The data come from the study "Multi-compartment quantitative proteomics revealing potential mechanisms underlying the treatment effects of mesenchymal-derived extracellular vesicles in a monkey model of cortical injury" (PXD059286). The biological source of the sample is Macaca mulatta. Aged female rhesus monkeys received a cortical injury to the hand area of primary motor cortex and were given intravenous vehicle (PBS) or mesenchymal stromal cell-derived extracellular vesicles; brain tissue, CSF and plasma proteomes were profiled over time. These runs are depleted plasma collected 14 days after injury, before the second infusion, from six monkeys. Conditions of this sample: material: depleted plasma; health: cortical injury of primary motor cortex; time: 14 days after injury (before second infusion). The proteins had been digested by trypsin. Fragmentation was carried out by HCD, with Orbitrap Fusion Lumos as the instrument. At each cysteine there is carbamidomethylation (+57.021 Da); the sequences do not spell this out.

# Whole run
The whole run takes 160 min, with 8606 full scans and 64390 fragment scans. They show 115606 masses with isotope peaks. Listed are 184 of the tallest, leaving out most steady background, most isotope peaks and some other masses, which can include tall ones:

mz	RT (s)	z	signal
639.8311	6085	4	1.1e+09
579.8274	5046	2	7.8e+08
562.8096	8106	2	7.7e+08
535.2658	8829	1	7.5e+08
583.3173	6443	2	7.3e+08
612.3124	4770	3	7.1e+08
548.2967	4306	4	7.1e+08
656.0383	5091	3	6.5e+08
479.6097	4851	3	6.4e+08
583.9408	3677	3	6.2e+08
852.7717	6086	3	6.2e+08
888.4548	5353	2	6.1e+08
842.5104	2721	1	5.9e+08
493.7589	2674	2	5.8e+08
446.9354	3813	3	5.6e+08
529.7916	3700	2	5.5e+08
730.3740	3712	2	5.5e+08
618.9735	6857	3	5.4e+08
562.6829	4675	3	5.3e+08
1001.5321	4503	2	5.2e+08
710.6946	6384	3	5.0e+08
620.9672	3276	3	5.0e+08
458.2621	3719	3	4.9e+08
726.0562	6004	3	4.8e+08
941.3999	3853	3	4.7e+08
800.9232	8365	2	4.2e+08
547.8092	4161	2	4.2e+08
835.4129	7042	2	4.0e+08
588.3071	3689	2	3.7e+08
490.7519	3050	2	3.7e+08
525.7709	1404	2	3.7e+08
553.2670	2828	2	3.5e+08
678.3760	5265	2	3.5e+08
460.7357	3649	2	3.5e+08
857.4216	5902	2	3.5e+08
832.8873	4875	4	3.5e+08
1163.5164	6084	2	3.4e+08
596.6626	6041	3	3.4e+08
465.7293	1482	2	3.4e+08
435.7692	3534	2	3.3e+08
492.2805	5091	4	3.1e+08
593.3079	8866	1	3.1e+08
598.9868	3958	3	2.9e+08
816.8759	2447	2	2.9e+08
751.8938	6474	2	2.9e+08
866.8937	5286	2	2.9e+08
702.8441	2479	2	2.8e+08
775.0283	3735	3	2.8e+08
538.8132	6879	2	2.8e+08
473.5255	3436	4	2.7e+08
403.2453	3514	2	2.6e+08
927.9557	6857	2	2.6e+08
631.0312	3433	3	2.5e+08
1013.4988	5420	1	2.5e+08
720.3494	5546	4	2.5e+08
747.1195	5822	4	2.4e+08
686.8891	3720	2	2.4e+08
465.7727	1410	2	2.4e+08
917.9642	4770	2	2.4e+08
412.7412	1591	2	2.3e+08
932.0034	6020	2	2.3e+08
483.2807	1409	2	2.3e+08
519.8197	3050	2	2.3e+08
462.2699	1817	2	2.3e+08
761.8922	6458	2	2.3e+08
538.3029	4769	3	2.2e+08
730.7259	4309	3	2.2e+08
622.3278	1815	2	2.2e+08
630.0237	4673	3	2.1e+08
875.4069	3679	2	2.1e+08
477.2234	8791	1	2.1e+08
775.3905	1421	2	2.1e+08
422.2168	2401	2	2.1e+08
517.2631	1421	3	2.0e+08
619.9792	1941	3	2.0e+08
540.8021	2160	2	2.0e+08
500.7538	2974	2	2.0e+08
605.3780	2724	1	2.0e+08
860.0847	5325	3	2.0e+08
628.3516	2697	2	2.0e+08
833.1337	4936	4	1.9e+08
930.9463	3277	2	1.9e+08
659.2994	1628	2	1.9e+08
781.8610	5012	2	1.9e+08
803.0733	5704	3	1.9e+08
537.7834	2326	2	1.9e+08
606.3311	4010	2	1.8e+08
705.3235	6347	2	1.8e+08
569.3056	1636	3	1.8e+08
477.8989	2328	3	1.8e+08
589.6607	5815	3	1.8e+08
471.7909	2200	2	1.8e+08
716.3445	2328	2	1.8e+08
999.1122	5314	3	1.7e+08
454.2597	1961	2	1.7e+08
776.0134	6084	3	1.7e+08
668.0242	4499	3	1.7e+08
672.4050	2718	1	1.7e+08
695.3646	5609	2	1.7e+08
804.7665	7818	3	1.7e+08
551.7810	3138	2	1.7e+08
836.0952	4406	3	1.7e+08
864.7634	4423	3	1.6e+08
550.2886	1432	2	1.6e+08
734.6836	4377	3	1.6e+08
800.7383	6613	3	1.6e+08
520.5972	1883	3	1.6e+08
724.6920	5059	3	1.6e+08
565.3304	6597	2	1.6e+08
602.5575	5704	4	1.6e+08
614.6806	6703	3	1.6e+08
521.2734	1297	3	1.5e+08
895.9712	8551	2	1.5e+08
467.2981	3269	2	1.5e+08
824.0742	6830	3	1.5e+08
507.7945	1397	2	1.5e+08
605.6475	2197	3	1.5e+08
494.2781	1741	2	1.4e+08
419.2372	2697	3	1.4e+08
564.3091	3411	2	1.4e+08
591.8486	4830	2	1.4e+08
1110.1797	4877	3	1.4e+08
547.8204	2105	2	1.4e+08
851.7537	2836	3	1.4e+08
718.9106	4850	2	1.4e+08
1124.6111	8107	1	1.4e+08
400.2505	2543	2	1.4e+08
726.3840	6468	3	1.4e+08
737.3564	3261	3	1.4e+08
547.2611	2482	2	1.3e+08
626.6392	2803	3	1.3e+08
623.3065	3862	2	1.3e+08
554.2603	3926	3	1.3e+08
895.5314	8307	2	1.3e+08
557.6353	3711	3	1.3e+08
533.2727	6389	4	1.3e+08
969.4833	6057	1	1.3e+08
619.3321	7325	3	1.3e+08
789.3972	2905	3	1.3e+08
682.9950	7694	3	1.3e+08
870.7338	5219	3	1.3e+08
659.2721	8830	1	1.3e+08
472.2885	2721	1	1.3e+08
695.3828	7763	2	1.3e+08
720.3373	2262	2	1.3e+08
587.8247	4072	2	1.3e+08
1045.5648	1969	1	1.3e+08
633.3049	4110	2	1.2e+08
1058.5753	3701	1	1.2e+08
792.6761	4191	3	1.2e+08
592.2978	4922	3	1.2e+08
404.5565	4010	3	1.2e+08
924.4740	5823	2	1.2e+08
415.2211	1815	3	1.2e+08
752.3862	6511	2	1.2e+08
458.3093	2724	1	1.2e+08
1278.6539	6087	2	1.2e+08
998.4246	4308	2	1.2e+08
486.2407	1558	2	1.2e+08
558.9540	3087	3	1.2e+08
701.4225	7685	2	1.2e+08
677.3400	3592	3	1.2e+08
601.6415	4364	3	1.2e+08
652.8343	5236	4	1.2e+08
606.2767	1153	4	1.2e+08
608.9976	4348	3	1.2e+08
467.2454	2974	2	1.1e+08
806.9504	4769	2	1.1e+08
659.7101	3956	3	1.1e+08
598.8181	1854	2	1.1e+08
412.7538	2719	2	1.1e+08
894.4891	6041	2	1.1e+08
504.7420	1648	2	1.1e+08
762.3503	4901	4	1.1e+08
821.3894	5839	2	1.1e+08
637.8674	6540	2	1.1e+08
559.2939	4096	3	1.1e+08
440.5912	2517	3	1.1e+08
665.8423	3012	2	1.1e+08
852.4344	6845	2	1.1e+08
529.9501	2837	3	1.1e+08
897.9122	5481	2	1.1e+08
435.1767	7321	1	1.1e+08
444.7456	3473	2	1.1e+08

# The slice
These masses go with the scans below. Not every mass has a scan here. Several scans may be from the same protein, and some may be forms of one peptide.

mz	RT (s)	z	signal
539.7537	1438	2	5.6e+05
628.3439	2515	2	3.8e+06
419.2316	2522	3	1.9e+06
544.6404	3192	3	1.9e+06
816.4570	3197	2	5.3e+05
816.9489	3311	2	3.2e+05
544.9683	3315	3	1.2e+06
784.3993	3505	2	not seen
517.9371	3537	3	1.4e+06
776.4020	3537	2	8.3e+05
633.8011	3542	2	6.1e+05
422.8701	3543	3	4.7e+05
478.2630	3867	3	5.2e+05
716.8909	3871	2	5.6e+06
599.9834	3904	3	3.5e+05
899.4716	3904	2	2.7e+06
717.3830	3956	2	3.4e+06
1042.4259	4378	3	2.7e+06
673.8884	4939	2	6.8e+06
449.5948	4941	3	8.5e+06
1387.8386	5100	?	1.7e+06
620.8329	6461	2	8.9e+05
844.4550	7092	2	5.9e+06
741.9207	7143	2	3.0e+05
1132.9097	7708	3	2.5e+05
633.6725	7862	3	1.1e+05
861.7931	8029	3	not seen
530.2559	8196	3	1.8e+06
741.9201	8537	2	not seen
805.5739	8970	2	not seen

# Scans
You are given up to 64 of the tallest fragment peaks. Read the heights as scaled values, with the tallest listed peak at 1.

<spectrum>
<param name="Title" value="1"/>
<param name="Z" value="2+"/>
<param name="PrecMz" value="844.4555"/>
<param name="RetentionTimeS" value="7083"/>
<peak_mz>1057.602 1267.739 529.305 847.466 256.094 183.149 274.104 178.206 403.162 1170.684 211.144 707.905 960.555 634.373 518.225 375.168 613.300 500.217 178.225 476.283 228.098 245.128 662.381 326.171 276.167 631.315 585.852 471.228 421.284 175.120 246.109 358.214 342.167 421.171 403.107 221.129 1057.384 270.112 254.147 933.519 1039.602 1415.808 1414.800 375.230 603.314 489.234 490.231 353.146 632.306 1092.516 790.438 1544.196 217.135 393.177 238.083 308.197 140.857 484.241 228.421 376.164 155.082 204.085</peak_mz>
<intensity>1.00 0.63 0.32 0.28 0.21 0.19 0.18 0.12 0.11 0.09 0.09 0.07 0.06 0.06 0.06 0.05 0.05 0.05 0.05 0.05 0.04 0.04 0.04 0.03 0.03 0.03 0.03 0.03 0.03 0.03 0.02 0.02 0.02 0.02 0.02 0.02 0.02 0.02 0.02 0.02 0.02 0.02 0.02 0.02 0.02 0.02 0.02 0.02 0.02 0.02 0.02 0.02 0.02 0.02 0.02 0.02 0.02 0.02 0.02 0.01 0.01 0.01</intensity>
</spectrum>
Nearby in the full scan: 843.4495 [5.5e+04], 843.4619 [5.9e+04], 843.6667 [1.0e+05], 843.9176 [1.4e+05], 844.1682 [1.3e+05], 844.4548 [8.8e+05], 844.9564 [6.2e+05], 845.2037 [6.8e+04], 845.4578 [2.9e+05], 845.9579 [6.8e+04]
Peak identities: 175.12 (y1), 276.17 (y2), 375.23 (y3), 476.28 (y4), 662.38 (y6), 790.44 (y7), 847.47 (y8), 960.56 (y9), 1057.60 (y10), 529.31 (y10++), 1170.68 (y11), 585.85 (y11++), 1267.74 (y12), 634.37 (y12++), 1414.80 (y13), 707.91 (y13++), 274.10 (b3), 421.17 (b4), 518.23 (b5), 631.32 (b6), 358.21 (y3-NH3), 1039.60 (y10-H2O), 256.09 (b3-H2O), 403.16 (b4-H2O), 500.22 (b5-H2O), 613.30 (b6-H2O), 246.11 (a3), 393.18 (a4), 490.23 (a5), 603.31 (a6), 183.15 (PL-CO internal), 211.14 (PL internal), 217.14 (FP-CO internal), 245.13 (FP internal), 308.20 (PLP internal), 421.28 (PLPI internal), 1415.81 (y13 M+1)
Putative IDs:
1. DGTFPLPIGQSVTVTR, probability 0.99

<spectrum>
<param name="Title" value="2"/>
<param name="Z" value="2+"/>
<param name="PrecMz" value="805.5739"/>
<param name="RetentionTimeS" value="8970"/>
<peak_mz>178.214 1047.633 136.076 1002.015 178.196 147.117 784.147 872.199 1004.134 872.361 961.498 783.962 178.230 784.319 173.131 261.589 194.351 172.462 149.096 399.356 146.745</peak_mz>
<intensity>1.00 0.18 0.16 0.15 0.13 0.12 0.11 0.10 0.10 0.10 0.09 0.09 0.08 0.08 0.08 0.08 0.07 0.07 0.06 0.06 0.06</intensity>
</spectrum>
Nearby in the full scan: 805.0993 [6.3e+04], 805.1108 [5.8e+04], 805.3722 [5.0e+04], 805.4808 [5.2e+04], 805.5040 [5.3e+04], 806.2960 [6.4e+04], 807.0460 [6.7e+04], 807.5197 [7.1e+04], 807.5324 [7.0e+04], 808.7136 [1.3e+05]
Peak identities: no assignments
Putative IDs: unknown

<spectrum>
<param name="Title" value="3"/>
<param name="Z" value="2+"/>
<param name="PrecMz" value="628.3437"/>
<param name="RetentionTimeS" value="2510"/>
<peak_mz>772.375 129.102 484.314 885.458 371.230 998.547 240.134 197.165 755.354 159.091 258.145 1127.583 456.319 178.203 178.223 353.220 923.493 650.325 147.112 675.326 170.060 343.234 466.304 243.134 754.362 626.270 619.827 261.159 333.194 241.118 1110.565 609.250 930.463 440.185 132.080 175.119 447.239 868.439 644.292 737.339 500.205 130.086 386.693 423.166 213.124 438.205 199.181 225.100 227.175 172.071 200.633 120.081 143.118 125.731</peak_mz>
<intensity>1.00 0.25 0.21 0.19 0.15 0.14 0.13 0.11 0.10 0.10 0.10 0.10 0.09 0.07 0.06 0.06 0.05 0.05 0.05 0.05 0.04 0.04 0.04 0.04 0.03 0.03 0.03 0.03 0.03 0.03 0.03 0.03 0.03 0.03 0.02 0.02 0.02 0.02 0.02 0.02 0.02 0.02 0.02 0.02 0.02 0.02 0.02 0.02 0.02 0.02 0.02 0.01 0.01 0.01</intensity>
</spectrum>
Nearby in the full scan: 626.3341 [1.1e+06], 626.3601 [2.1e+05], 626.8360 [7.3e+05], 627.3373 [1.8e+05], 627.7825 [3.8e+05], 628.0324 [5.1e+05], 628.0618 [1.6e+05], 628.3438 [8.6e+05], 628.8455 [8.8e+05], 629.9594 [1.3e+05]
Peak identities: 147.11 (y1), 333.19 (y2), 447.24 (y3), 675.33 (y6), 772.38 (y7), 386.69 (y7++), 885.46 (y8), 998.55 (y9), 1127.58 (y10), 258.15 (b2), 371.23 (b3), 484.31 (b4), 923.49 (b9), 129.10 (y1-H2O), 130.09 (y1-NH3), 755.35 (y7-NH3), 868.44 (y8-NH3), 1110.57 (y10-NH3), 240.13 (b2-H2O), 241.12 (b2-NH3), 353.22 (b3-H2O), 466.30 (b4-H2O), 343.23 (a3), 456.32 (a4), 619.83 (prec-NH3++), 172.07 (GN internal), 199.18 (IL-CO internal), 227.18 (IL internal), 243.13 (EI internal), 626.27 (PGGNNW internal), 159.09 (imm(W))
Putative IDs:
1. KEILPGGNNWK, probability 0.99

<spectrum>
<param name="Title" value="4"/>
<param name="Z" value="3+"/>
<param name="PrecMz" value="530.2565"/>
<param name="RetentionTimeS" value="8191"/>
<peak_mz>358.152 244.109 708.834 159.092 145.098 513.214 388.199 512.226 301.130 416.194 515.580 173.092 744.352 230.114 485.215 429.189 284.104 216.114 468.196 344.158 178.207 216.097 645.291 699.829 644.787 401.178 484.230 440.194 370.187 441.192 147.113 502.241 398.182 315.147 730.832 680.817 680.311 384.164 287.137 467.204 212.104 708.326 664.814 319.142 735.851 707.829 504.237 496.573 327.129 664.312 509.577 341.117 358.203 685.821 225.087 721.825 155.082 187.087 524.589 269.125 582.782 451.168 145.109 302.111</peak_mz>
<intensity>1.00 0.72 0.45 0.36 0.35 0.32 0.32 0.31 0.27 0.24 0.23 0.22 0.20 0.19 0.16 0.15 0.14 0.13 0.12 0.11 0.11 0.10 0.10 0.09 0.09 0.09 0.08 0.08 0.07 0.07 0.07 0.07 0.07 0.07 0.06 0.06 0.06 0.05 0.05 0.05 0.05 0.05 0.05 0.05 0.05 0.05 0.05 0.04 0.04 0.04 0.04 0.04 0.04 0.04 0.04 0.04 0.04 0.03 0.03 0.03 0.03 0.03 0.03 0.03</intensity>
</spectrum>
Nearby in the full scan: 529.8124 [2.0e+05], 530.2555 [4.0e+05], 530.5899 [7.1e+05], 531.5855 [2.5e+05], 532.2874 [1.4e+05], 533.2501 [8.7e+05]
Peak identities: no assignments
Putative IDs: unidentified

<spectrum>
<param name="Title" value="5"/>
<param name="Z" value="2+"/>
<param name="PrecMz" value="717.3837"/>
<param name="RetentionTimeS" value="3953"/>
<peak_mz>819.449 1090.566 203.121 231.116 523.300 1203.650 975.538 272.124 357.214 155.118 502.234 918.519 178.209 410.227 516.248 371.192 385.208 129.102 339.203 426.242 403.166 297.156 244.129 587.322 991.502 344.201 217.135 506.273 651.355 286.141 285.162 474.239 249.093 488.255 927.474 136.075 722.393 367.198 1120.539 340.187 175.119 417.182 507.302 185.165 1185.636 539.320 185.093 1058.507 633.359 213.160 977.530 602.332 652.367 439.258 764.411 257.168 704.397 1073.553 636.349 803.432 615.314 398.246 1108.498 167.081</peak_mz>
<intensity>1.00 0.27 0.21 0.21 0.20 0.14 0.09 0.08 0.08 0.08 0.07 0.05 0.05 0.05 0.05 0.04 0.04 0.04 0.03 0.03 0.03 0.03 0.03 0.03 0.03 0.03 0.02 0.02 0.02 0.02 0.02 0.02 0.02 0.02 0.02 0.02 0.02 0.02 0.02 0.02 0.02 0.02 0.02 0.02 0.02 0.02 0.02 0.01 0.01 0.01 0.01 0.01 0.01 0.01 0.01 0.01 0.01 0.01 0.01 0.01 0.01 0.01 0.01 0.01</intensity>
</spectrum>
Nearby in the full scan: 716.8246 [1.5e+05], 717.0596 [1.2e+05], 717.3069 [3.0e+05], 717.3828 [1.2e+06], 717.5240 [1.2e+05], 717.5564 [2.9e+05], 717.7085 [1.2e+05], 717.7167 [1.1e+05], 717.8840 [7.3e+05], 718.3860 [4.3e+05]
Peak identities: 175.12 (y1), 426.24 (y4), 523.30 (y5), 651.36 (y6), 722.39 (y7), 819.45 (y8), 410.23 (y8++), 918.52 (y9), 975.54 (y10), 1090.57 (y11), 1203.65 (y12), 602.33 (y12++), 231.12 (b2), 344.20 (b3), 516.25 (b5), 615.31 (b6), 506.27 (y5-NH3), 203.12 (a2), 488.26 (a5), 587.32 (a6), 272.12 (N[+0.9840]GV internal), 286.14 (LN[+0.9840]G internal), 297.16 (PAQ internal), 385.21 (LN[+0.9840]GV internal), 417.18 (MLN[+0.9840]G internal)
Putative IDs:
1. VMLN[+0.9840]GVPAQPPGPR, probability 0.99

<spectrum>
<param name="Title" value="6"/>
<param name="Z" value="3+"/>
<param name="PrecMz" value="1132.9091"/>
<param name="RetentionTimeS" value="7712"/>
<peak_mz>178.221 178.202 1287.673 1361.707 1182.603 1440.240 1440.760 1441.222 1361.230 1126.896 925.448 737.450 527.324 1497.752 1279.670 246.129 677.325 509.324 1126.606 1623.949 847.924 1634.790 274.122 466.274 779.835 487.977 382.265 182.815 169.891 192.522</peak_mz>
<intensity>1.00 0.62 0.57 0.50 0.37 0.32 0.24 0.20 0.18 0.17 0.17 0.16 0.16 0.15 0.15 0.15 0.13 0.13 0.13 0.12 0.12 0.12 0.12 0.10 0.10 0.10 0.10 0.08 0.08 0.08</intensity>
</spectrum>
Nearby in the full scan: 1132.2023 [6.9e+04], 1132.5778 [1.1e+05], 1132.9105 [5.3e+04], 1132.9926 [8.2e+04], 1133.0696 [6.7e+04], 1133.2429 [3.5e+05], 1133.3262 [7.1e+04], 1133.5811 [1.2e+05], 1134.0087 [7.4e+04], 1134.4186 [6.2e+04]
Peak identities: 1182.60 (y21++), 1287.67 (y23++), 1440.24 (y26++), 1497.75 (y27++), 274.12 (b2), 246.13 (a2), 1126.90 (prec-NH3+++)
Putative IDs:
1. CLKDGTFPLPIGQSVTVTRDLEGTYLCQAR with an M+1 precursor, probability 0.60
2. another sequence or form, probability 0.40

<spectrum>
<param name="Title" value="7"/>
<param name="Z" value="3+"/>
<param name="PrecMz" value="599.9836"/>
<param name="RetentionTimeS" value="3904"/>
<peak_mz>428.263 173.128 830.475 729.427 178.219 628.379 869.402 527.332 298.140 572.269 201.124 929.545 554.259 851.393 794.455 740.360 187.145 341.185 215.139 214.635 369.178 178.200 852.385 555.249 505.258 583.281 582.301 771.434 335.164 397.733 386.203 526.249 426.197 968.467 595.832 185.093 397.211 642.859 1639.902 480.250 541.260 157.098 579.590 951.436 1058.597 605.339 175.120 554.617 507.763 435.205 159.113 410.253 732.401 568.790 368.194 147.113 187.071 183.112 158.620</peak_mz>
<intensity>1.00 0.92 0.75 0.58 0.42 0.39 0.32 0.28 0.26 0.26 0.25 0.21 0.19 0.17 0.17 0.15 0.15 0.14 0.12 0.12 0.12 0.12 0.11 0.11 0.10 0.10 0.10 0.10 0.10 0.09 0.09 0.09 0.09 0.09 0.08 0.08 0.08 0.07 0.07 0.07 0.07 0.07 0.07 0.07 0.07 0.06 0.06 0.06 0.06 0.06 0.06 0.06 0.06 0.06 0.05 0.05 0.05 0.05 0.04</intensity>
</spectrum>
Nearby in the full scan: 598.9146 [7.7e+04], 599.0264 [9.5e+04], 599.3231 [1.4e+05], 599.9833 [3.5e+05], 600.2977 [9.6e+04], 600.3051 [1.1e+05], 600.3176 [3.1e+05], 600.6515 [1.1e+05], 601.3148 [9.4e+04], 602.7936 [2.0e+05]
Peak identities: 175.12 (y1), 428.26 (y4), 214.64 (y4++), 527.33 (y5), 628.38 (y6), 729.43 (y7), 830.48 (y8), 929.55 (y9), 386.20 (b4), 572.27 (b6), 740.36 (b8), 869.40 (b9), 968.47 (b10), 410.25 (y4-H2O), 368.19 (b4-H2O), 369.18 (b4-NH3), 426.20 (b5-NH3), 554.26 (b6-H2O), 851.39 (b9-H2O), 951.44 (b10-NH3), 157.10 (VG internal), 173.13 (VT-CO internal), 183.11 (VT-H2O internal), 187.07 (GE internal), 201.12 (VT internal), 298.14 (EPA internal), 397.21 (PAEV internal)
Putative IDs:
1. QSAVGEPAEVTTTVPVGR, probability 0.99

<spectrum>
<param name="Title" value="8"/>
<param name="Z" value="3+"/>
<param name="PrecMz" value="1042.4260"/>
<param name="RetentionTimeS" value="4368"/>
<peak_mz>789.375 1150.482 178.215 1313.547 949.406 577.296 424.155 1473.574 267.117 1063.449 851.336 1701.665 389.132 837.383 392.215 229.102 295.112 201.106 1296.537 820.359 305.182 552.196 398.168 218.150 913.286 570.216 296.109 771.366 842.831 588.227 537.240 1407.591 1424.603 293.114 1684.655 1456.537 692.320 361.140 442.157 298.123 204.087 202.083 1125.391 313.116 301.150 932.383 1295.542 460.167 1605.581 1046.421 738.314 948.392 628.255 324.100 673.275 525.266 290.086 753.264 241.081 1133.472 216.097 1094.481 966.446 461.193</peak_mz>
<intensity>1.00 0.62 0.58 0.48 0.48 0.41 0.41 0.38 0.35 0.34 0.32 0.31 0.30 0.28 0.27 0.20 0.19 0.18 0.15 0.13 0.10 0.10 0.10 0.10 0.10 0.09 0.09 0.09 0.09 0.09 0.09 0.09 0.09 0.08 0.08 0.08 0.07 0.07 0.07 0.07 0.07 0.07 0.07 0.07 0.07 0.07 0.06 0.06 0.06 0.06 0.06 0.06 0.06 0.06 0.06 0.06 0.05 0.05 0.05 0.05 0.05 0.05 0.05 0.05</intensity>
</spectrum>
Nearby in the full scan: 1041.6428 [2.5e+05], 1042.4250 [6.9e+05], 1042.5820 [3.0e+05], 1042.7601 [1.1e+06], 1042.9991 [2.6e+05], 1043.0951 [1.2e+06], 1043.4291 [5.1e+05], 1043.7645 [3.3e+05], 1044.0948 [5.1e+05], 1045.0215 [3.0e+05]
Peak identities: 218.15 (y2), 305.18 (y3), 392.22 (y4), 577.30 (y6), 692.32 (y7), 789.38 (y8), 949.41 (y9), 1063.45 (y10), 1150.48 (y11), 1313.55 (y12), 1473.57 (y13), 1701.67 (y15), 851.34 (y15++), 295.11 (b2), 424.16 (b3), 537.24 (b4), 738.31 (b6), 837.38 (b7), 1094.48 (b9), 1296.54 (b11), 1424.60 (b12), 771.37 (y8-H2O), 932.38 (y9-NH3), 1046.42 (y10-NH3), 1295.54 (y12-H2O), 1456.54 (y13-NH3), 1684.66 (y15-NH3), 842.83 (y15-NH3++), 820.36 (b7-NH3), 267.12 (a2), 201.11 (PM-CO internal), 202.08 (SN internal), 216.10 (SQ internal), 229.10 (PM internal), 293.11 (YE internal), 296.11 (CY-CO internal), 301.15 (SNV internal), 324.10 (CY internal), 389.13 (PMC internal), 398.17 (PDGQ internal), 460.17 (QEDS internal), 552.20 (PMCY internal)
Putative IDs:
1. MYELSNVQEDSQPMCYSNCPDGQSSAK, probability 0.99

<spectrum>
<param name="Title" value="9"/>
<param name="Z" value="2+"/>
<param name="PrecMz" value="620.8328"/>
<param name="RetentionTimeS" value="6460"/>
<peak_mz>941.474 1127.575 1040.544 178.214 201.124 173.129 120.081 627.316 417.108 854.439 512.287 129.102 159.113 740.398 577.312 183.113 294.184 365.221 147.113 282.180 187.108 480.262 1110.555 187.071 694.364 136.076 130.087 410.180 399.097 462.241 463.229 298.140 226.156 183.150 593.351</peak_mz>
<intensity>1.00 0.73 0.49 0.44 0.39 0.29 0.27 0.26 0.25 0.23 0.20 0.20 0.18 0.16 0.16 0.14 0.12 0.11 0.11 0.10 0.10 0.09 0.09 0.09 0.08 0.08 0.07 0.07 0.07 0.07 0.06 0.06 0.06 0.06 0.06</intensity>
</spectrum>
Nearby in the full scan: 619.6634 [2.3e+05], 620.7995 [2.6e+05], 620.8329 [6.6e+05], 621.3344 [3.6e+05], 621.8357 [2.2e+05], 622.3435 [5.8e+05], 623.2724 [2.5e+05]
Peak identities: 147.11 (y1), 294.18 (y2), 365.22 (y3), 512.29 (y4), 627.32 (y5), 740.40 (y6), 854.44 (y7), 941.47 (y8), 1040.54 (y9), 1127.58 (y10), 201.12 (b2), 129.10 (y1-H2O), 130.09 (y1-NH3), 462.24 (y8-H2O++), 1110.56 (y10-NH3), 183.11 (b2-H2O), 282.18 (b3-H2O), 173.13 (a2), 159.11 (SV-CO internal), 187.11 (SV internal), 120.08 (imm(F))
Putative IDs:
1. ISVSNIDFAFK, probability 0.99

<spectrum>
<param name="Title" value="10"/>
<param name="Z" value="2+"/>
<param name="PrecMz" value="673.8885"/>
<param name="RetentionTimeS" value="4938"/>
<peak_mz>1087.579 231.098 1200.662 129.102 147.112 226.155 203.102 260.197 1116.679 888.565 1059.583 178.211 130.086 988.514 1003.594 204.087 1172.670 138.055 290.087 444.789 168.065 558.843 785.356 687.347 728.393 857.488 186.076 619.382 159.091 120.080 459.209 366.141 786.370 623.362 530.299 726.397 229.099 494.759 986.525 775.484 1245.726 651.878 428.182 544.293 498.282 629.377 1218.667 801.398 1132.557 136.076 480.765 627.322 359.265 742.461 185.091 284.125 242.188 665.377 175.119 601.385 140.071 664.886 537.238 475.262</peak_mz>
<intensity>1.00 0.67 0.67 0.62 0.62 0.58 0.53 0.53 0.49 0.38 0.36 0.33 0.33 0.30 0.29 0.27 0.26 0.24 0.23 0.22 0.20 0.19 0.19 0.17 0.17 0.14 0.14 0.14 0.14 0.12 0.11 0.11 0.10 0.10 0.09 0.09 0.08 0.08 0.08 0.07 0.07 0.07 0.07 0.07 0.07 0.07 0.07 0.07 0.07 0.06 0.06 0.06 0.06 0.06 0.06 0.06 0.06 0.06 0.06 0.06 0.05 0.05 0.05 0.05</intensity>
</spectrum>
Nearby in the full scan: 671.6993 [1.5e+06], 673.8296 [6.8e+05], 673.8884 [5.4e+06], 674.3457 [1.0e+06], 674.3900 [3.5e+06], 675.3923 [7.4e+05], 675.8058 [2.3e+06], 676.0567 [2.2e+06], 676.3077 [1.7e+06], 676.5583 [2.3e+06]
Peak identities: 147.11 (y1), 260.20 (y2), 359.27 (y3), 619.38 (y5), 775.48 (y6), 888.57 (y7), 444.79 (y7++), 1003.59 (y8), 1116.68 (y9), 558.84 (y9++), 1245.73 (y10), 623.36 (y10++), 231.10 (b2), 459.21 (b4), 728.39 (b6), 988.51 (b8), 494.76 (b8++), 1087.58 (b9), 544.29 (b9++), 1200.66 (b10), 129.10 (y1-H2O), 130.09 (y1-NH3), 242.19 (y2-H2O), 203.10 (a2), 1059.58 (a9), 1172.67 (a10), 664.89 (prec-H2O++), 665.38 (prec-NH3++), 136.08 (imm(Y))
Putative IDs:
1. TELDLRPYVLK, probability 0.99

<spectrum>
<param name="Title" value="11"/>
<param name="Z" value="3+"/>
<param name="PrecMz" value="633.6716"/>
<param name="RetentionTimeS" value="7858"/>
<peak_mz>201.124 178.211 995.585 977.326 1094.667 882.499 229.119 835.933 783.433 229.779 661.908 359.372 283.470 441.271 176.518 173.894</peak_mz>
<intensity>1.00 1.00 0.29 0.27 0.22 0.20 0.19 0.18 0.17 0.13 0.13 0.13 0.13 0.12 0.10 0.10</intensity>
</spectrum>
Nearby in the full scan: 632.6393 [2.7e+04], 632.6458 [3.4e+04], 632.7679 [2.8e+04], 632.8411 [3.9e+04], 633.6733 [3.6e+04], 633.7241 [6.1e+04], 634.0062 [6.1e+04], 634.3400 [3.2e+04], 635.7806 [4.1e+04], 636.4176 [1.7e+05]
Peak identities: 783.43 (y6), 882.50 (y7), 995.59 (y8), 229.12 (b2), 201.12 (a2)
Putative IDs:
1. DLSSETTAVLVNHMLLR, probability 0.90

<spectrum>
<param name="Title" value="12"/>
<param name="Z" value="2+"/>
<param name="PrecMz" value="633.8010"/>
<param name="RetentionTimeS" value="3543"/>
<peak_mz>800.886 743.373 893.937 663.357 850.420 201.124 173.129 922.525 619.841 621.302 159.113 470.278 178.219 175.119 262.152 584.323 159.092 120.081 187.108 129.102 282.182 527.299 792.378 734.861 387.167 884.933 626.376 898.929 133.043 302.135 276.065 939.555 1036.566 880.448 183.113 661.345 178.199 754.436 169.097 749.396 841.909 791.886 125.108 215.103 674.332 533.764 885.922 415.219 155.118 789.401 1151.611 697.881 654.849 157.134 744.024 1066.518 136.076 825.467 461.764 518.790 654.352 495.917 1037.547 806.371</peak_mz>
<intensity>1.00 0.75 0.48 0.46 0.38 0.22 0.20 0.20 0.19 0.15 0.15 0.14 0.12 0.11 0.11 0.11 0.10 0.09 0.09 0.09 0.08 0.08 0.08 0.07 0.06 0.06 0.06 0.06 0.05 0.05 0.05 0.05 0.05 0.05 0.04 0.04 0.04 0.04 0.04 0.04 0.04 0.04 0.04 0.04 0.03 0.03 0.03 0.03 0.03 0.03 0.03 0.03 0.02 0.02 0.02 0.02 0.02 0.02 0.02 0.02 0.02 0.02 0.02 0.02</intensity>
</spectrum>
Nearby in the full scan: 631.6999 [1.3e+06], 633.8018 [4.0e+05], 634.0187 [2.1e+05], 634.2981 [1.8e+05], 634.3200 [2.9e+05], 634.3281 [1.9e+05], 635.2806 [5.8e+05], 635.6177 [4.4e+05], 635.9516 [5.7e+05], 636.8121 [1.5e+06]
Peak identities: 175.12 (y1), 262.15 (y2), 621.30 (y5), 749.40 (y6), 880.45 (y7), 1066.52 (y8), 533.76 (y8++), 387.17 (b3), 120.08 (imm(F)), 159.09 (imm(W))
Putative IDs:
1. AEWMKPFDSR, probability 0.90

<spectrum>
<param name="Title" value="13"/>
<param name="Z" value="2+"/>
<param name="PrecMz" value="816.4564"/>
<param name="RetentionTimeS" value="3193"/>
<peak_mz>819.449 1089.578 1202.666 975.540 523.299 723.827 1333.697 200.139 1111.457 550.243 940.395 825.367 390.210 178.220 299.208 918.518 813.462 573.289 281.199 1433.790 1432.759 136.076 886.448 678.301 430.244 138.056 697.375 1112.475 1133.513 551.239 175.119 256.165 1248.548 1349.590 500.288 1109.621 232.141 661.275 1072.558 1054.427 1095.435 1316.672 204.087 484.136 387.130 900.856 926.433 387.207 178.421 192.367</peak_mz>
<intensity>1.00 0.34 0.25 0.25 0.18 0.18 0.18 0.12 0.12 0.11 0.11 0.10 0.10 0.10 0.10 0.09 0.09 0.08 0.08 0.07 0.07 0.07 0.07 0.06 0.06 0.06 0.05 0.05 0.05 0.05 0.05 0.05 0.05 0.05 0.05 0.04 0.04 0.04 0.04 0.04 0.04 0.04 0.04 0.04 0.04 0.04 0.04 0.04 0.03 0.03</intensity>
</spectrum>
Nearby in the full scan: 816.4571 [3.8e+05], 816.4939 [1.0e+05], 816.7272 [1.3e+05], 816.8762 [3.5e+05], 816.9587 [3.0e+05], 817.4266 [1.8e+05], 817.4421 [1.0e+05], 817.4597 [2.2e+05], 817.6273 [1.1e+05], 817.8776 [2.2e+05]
Relative to scan 5, this peptide measures about 198.15 Da heavier. Recurring here: scan 5's y1, y5, y8, y9 and y10. Moved by the same mass: that scan's b6 to 813.46 (b8 here).
Peak identities: 175.12 (y1), 523.30 (y5), 819.45 (y8), 918.52 (y9), 975.54 (y10), 1089.58 (y11), 1202.67 (y12), 1333.70 (y13), 1432.76 (y14), 200.14 (b2), 299.21 (b3), 430.24 (b4), 813.46 (b8), 1109.62 (b11), 1072.56 (y11-NH3), 1316.67 (y13-NH3), 281.20 (b3-H2O), 697.38 (b7-NH3)
Putative IDs:
1. AKVMLNGVPAQPPGPR, probability 0.99

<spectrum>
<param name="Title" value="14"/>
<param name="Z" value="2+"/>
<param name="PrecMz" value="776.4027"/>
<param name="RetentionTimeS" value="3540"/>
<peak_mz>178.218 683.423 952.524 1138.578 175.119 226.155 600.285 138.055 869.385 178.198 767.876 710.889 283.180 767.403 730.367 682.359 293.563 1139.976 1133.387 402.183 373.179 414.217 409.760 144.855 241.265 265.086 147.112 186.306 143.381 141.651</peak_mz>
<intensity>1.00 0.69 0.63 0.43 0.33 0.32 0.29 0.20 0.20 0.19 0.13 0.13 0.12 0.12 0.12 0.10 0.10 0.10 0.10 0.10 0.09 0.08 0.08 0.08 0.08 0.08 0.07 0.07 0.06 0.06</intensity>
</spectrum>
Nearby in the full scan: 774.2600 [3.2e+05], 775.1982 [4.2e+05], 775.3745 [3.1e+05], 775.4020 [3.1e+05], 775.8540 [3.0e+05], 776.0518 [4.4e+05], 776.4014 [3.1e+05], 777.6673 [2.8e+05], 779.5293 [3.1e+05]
Peak identities: 175.12 (y1), 683.42 (y6), 952.52 (y9), 1138.58 (y11), 710.89 (y14++), 414.22 (b4), 600.29 (b6), 869.39 (b9), 767.40 (prec-H2O++), 226.16 (PK internal), 283.18 (GPK internal)
Putative IDs:
1. MGPKGEPGDPANLLR, probability 0.90

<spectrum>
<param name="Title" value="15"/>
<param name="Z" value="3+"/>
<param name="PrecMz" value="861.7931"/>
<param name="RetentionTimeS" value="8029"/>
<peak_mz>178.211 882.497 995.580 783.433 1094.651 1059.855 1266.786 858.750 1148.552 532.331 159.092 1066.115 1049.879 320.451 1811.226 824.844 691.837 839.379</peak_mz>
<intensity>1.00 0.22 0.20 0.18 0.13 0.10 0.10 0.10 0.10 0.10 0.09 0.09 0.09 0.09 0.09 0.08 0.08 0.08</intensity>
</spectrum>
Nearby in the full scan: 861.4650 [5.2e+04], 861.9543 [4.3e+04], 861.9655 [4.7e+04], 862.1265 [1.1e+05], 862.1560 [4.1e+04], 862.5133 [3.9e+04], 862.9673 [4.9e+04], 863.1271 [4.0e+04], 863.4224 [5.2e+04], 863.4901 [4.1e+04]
Relative to scan 11, this peptide measures about 684.36 Da heavier. Shared peaks include scan 11's y6, y7 and y8.
Peak identities: 532.33 (y4), 783.43 (y6), 882.50 (y7), 995.58 (y8), 1094.65 (y9), 159.09 (imm(W))
Putative IDs:
1. LGAWEKDLSSETTAVLVNHMLLR, probability 0.60
2. another sequence or form, probability 0.40

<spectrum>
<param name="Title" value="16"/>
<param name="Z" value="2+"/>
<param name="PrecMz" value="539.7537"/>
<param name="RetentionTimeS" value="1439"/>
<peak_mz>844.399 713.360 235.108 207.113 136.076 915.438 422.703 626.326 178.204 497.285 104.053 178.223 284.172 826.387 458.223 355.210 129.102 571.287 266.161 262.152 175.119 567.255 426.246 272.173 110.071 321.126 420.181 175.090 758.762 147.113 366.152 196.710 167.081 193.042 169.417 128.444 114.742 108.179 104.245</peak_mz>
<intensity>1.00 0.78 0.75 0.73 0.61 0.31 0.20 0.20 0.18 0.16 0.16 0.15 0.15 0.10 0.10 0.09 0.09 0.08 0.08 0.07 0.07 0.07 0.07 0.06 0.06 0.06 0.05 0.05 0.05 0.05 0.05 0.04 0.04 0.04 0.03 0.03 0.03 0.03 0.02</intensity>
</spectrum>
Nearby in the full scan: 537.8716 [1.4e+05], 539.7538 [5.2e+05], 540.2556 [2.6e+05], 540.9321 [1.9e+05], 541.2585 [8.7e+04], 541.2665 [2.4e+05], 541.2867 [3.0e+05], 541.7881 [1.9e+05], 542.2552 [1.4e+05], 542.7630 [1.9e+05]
Peak identities: 147.11 (y1), 284.17 (y2), 355.21 (y3), 426.25 (y4), 497.29 (y5), 626.33 (y6), 713.36 (y7), 844.40 (y8), 422.70 (y8++), 915.44 (y9), 458.22 (y9++), 235.11 (b2), 366.15 (b3), 129.10 (y1-H2O), 266.16 (y2-H2O), 826.39 (y8-H2O), 207.11 (a2), 104.05 (imm(M)), 110.07 (imm(H)), 136.08 (imm(Y))
Putative IDs:
1. YAMSEAAAHK, probability 0.99

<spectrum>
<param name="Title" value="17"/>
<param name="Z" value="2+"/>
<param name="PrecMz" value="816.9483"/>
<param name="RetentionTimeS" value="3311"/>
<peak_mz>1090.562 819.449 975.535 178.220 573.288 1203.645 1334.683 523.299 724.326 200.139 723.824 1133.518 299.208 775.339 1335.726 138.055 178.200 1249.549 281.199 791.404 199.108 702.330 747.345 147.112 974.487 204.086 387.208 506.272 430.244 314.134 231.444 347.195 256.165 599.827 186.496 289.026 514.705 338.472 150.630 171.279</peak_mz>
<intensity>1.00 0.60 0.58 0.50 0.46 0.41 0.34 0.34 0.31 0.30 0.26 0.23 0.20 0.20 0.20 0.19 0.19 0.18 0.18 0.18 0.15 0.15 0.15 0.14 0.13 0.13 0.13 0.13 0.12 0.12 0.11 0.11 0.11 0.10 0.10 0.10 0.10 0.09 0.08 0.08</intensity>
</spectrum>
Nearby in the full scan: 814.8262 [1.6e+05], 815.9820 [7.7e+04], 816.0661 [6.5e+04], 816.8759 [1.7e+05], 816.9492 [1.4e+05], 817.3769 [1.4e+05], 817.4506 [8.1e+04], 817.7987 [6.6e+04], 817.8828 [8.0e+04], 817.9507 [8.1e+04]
Against scan 13, the neutral mass is about 0.98 Da heavier. The peaks in common include scan 13's b2, b3, b4, y5, y8 and y10. Shifted by that mass: that scan's y11 to 1090.56, y12 to 1203.65, y13 to 1334.68.
Peak identities: 523.30 (y5), 819.45 (y8), 975.54 (y10), 1090.56 (y11), 1203.65 (y12), 1334.68 (y13), 200.14 (b2), 299.21 (b3), 430.24 (b4), 506.27 (y5-NH3), 281.20 (b3-H2O)
Putative IDs:
1. AKVMLN[+0.9840]GVPAQPPGPR, probability 0.90

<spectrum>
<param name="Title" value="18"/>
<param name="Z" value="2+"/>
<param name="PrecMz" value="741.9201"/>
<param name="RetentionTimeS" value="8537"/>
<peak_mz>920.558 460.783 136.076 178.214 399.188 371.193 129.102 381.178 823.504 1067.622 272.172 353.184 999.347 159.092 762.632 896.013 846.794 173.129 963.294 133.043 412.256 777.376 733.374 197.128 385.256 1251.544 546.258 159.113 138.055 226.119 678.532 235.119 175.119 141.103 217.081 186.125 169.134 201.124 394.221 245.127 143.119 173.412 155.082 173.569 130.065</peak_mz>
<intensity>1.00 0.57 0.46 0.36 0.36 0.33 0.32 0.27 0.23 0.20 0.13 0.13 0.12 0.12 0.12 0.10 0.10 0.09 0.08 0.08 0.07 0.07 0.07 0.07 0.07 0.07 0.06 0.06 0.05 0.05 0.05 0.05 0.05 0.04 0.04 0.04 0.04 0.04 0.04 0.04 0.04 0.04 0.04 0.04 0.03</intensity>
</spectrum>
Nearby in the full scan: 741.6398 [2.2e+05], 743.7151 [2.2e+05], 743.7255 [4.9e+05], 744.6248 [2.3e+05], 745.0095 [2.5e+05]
Peak identities: 175.12 (y1), 272.17 (y2), 385.26 (y3), 823.50 (y7), 412.26 (y7++), 920.56 (y8), 460.78 (y8++), 1067.62 (y9), 399.19 (b4-NH3), 546.26 (b5-NH3), 245.13 (FP internal)
Putative IDs:
1. QTSVFPPEVILPR, probability 0.99

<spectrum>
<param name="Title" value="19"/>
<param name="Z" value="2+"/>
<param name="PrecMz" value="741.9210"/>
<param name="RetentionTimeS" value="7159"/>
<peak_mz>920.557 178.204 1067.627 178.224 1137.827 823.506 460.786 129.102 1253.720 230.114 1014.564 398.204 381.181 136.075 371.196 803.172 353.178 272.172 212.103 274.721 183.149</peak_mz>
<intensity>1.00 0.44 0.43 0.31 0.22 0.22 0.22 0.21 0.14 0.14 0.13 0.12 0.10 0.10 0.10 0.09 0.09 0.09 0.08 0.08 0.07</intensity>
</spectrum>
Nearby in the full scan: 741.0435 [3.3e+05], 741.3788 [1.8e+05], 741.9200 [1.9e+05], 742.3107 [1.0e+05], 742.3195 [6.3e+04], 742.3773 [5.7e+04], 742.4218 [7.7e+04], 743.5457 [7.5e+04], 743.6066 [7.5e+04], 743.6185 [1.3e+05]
Same precursor as scan 18, but 23 min earlier. The peaks in common include that scan's y2, y7, y8, y8++ and y9.
Peak identities: 272.17 (y2), 823.51 (y7), 920.56 (y8), 460.79 (y8++), 1067.63 (y9), 1253.72 (y11), 230.11 (b2), 212.10 (b2-H2O), 398.20 (b4-H2O)
Putative IDs:
1. QTSVFPPEVILPR, probability 0.90

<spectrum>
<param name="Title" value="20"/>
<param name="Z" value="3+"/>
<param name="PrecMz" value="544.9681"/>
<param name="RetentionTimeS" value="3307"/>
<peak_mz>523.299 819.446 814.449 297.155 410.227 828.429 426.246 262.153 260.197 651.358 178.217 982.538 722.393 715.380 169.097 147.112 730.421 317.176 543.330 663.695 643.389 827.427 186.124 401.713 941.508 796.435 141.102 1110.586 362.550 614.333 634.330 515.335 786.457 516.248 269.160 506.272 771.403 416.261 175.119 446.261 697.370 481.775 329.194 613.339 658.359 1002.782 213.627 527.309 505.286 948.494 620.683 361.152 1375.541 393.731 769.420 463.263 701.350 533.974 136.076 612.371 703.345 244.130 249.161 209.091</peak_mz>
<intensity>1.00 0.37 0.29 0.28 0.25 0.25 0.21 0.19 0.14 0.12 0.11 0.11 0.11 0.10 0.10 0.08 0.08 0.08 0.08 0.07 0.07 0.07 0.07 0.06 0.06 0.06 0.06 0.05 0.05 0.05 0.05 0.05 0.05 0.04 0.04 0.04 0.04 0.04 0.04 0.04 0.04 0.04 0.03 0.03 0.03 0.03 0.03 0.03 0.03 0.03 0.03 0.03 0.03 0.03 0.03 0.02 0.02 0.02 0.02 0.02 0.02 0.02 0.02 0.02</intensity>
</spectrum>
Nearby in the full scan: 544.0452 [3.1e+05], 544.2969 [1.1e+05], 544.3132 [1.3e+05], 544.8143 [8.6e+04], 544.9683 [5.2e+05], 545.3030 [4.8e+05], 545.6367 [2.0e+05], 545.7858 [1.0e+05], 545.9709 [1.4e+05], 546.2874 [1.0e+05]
Compared with scan 13, the neutral mass is about 0.98 Da heavier. Recurring here: that scan's y1, y5 and y8. Moved by the same mass: scan 13's b8 to 814.45.
Peak identities: 175.12 (y1), 329.19 (y3), 426.25 (y4), 213.63 (y4++), 523.30 (y5), 262.15 (y5++), 651.36 (y6), 722.39 (y7), 819.45 (y8), 410.23 (y8++), 543.33 (b5), 658.36 (b6), 715.38 (b7), 814.45 (b8), 982.54 (b10), 506.27 (y5-NH3), 634.33 (y6-NH3), 401.71 (y8-NH3++), 141.10 (b3-H2O++), 697.37 (b7-H2O), 796.44 (b8-H2O), 515.34 (a5), 786.46 (a8), 169.10 (PA internal), 297.16 (PAQ internal)
Putative IDs:
1. AKVMLN[+0.9840]GVPAQPPGPR, probability 0.98

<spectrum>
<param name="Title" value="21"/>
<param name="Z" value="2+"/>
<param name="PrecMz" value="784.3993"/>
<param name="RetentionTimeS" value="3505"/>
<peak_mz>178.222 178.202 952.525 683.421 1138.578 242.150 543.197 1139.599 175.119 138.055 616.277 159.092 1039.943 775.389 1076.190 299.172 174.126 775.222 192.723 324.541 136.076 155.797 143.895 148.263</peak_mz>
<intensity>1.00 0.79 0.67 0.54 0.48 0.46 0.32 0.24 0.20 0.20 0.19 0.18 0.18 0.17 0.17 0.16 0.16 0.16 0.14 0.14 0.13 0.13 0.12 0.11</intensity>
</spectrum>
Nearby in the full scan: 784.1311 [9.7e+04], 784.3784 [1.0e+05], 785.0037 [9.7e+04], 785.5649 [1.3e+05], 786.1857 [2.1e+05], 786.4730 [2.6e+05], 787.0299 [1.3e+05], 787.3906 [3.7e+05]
Compared with scan 14, the neutral mass is about 15.99 Da heavier. The peaks in common include scan 14's y1, y6, y9 and y11. Shifted by that mass: that scan's b6 to 616.28.
Peak identities: 175.12 (y1), 683.42 (y6), 952.53 (y9), 1138.58 (y11), 616.28 (b6), 775.39 (prec-H2O++), 299.17 (ANL internal)
Putative IDs:
1. M[+15.9949]GPKGEPGDPANLLR, probability 0.90

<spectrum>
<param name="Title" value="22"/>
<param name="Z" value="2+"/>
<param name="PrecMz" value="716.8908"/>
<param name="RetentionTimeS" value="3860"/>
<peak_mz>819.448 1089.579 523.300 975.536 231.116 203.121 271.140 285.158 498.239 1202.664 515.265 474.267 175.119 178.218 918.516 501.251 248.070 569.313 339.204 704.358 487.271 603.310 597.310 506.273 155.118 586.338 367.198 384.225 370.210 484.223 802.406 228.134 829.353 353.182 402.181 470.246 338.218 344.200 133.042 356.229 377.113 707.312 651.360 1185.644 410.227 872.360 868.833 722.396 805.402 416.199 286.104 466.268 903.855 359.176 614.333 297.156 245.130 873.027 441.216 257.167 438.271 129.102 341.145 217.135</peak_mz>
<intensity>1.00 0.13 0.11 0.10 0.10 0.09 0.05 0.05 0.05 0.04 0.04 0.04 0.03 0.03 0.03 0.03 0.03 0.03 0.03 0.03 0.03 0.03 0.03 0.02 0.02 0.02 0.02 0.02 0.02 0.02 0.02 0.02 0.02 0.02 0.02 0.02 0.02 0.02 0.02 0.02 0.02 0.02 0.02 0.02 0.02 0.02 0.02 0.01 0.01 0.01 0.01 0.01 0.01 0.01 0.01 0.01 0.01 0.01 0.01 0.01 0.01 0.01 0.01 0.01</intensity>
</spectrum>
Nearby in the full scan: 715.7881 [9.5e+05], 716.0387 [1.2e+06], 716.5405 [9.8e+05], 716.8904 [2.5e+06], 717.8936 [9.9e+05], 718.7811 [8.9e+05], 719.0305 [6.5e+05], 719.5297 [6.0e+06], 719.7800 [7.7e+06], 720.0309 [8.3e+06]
Compared with scan 5, the neutral mass is about 0.99 Da lighter. Recurring here: scan 5's y1, y5, y6, y7, y8, y8++, y9 and y10. Moved by the same mass: that scan's b5 to 515.27, b6 to 614.33, y11 to 1089.58, y12 to 1202.66.
Peak identities: 175.12 (y1), 523.30 (y5), 651.36 (y6), 722.40 (y7), 819.45 (y8), 410.23 (y8++), 918.52 (y9), 975.54 (y10), 1089.58 (y11), 1202.66 (y12), 231.12 (b2), 344.20 (b3), 515.27 (b5), 614.33 (b6), 506.27 (y5-NH3), 1185.64 (y12-NH3), 441.22 (b4-NH3), 498.24 (b5-NH3), 597.31 (b6-NH3), 203.12 (a2), 487.27 (a5), 586.34 (a6), 217.14 (ML-CO internal), 228.13 (LN internal), 245.13 (ML internal), 271.14 (NGV internal), 285.16 (LNG internal), 297.16 (PAQ internal), 359.18 (MLN internal), 384.23 (LNGV internal), 416.20 (MLNG internal)
Putative IDs:
1. VMLNGVPAQPPGPR, probability 0.99

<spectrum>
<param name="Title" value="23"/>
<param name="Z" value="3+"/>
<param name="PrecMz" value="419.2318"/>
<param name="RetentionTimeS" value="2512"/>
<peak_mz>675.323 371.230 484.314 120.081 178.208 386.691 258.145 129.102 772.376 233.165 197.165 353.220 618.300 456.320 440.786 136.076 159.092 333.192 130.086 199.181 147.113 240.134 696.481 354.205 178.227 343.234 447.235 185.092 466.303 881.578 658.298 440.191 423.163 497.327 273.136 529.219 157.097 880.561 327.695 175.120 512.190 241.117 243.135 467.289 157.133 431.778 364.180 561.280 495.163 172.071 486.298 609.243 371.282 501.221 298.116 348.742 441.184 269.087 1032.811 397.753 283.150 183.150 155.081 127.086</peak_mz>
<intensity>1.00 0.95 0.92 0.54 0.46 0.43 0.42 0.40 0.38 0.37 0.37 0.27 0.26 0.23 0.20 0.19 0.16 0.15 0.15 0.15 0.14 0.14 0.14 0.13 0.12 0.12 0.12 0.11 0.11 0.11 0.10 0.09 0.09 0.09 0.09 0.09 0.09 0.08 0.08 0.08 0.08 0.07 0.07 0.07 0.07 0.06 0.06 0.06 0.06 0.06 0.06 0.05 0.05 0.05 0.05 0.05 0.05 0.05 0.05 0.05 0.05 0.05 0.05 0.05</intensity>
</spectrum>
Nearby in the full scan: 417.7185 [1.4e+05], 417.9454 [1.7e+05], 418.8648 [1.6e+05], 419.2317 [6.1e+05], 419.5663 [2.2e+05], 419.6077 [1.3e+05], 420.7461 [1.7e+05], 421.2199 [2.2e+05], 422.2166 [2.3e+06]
Same neutral mass as scan 3, in a different charge state and at about the same time. The peaks in common include that scan's b3, b4, y1, y2, y3, y6, y7 and y7++.
Peak identities: 147.11 (y1), 333.19 (y2), 447.24 (y3), 561.28 (y4), 618.30 (y5), 675.32 (y6), 772.38 (y7), 386.69 (y7++), 258.15 (b2), 371.23 (b3), 484.31 (b4), 129.10 (y1-H2O), 130.09 (y1-NH3), 658.30 (y6-NH3), 240.13 (b2-H2O), 241.12 (b2-NH3), 353.22 (b3-H2O), 354.21 (b3-NH3), 466.30 (b4-H2O), 467.29 (b4-NH3), 343.23 (a3), 456.32 (a4), 127.09 (PG-CO internal), 155.08 (PG internal), 172.07 (GN internal), 243.14 (EI internal), 440.19 (PGGNN internal), 159.09 (imm(W))
Putative IDs:
1. KEILPGGNNWK, probability 0.99

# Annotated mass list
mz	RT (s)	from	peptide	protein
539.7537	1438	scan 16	YAMSEAAAHK	FCN3
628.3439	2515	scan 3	KEILPGGNNWK	ICAM1
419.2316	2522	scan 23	KEILPGGNNWK	ICAM1
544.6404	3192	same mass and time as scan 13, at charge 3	AKVMLNGVPAQPPGPR	ICAM1
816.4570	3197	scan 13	AKVMLNGVPAQPPGPR	ICAM1
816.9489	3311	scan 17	AKVMLN[+0.9840]GVPAQPPGPR	ICAM1
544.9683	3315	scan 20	AKVMLN[+0.9840]GVPAQPPGPR	ICAM1
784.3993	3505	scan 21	M[+15.9949]GPKGEPGDPANLLR	FCN3
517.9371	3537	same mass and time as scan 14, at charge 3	MGPKGEPGDPANLLR	FCN3
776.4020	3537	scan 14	MGPKGEPGDPANLLR	FCN3
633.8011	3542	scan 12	AEWMKPFDSR	Serpin domain-containing protein (G7MW31)
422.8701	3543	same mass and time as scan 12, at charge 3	AEWMKPFDSR	Serpin domain-containing protein (G7MW31)
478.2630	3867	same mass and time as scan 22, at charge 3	VMLNGVPAQPPGPR	ICAM1
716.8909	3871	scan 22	VMLNGVPAQPPGPR	ICAM1
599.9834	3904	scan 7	QSAVGEPAEVTTTVPVGR	ICAM1
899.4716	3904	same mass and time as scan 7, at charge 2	QSAVGEPAEVTTTVPVGR	ICAM1
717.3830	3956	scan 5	VMLN[+0.9840]GVPAQPPGPR	ICAM1
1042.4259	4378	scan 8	MYELSNVQEDSQPMCYSNCPDGQSSAK	ICAM1
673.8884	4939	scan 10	TELDLRPYVLK	ICAM1
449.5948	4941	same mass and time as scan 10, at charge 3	TELDLRPYVLK	ICAM1
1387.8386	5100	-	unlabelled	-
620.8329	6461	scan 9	ISVSNIDFAFK	Serpin domain-containing protein (G7MW31)
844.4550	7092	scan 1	DGTFPLPIGQSVTVTR	ICAM1
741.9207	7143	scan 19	QTSVFPPEVILPR	ICAM1
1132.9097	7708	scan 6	CLKDGTFPLPIGQSVTVTRDLEGTYLCQAR with an M+1 precursor (uncertain)	ICAM1, if the peptide is right
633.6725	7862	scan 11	DLSSETTAVLVNHMLLR	Serpin domain-containing protein (G7MW31)
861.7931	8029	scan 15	LGAWEKDLSSETTAVLVNHMLLR (uncertain)	Serpin domain-containing protein (G7MW31), if the peptide is right
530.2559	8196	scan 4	unlabelled	-
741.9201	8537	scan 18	QTSVFPPEVILPR	ICAM1
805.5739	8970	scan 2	unlabelled	-

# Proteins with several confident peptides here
- Scans 1, 3, 5, 7, 8, 10, 13, 17, 18, 19, 20, 22 and 23: 8 peptides of Intercellular adhesion molecule 1 (ICAM1, Q5NKV6). These scans cover residues 28-40, 67-104, 160-177, 188-198, 338-353 and 434-449 of its 532 residues. Scan 6 may belong here too.
- Scans 9, 11 and 12: 3 peptides of Serpin domain-containing protein (EGK_18507, G7MW31). These scans cover residues 49-59 and 178-204 of its 307 residues. Scan 15 may belong here too.
- Scans 14, 16 and 21: 2 peptides of Ficolin 3 (FCN3, A0A5F7ZYX8). These scans cover residues 92-106 and 288-297 of its 320 residues.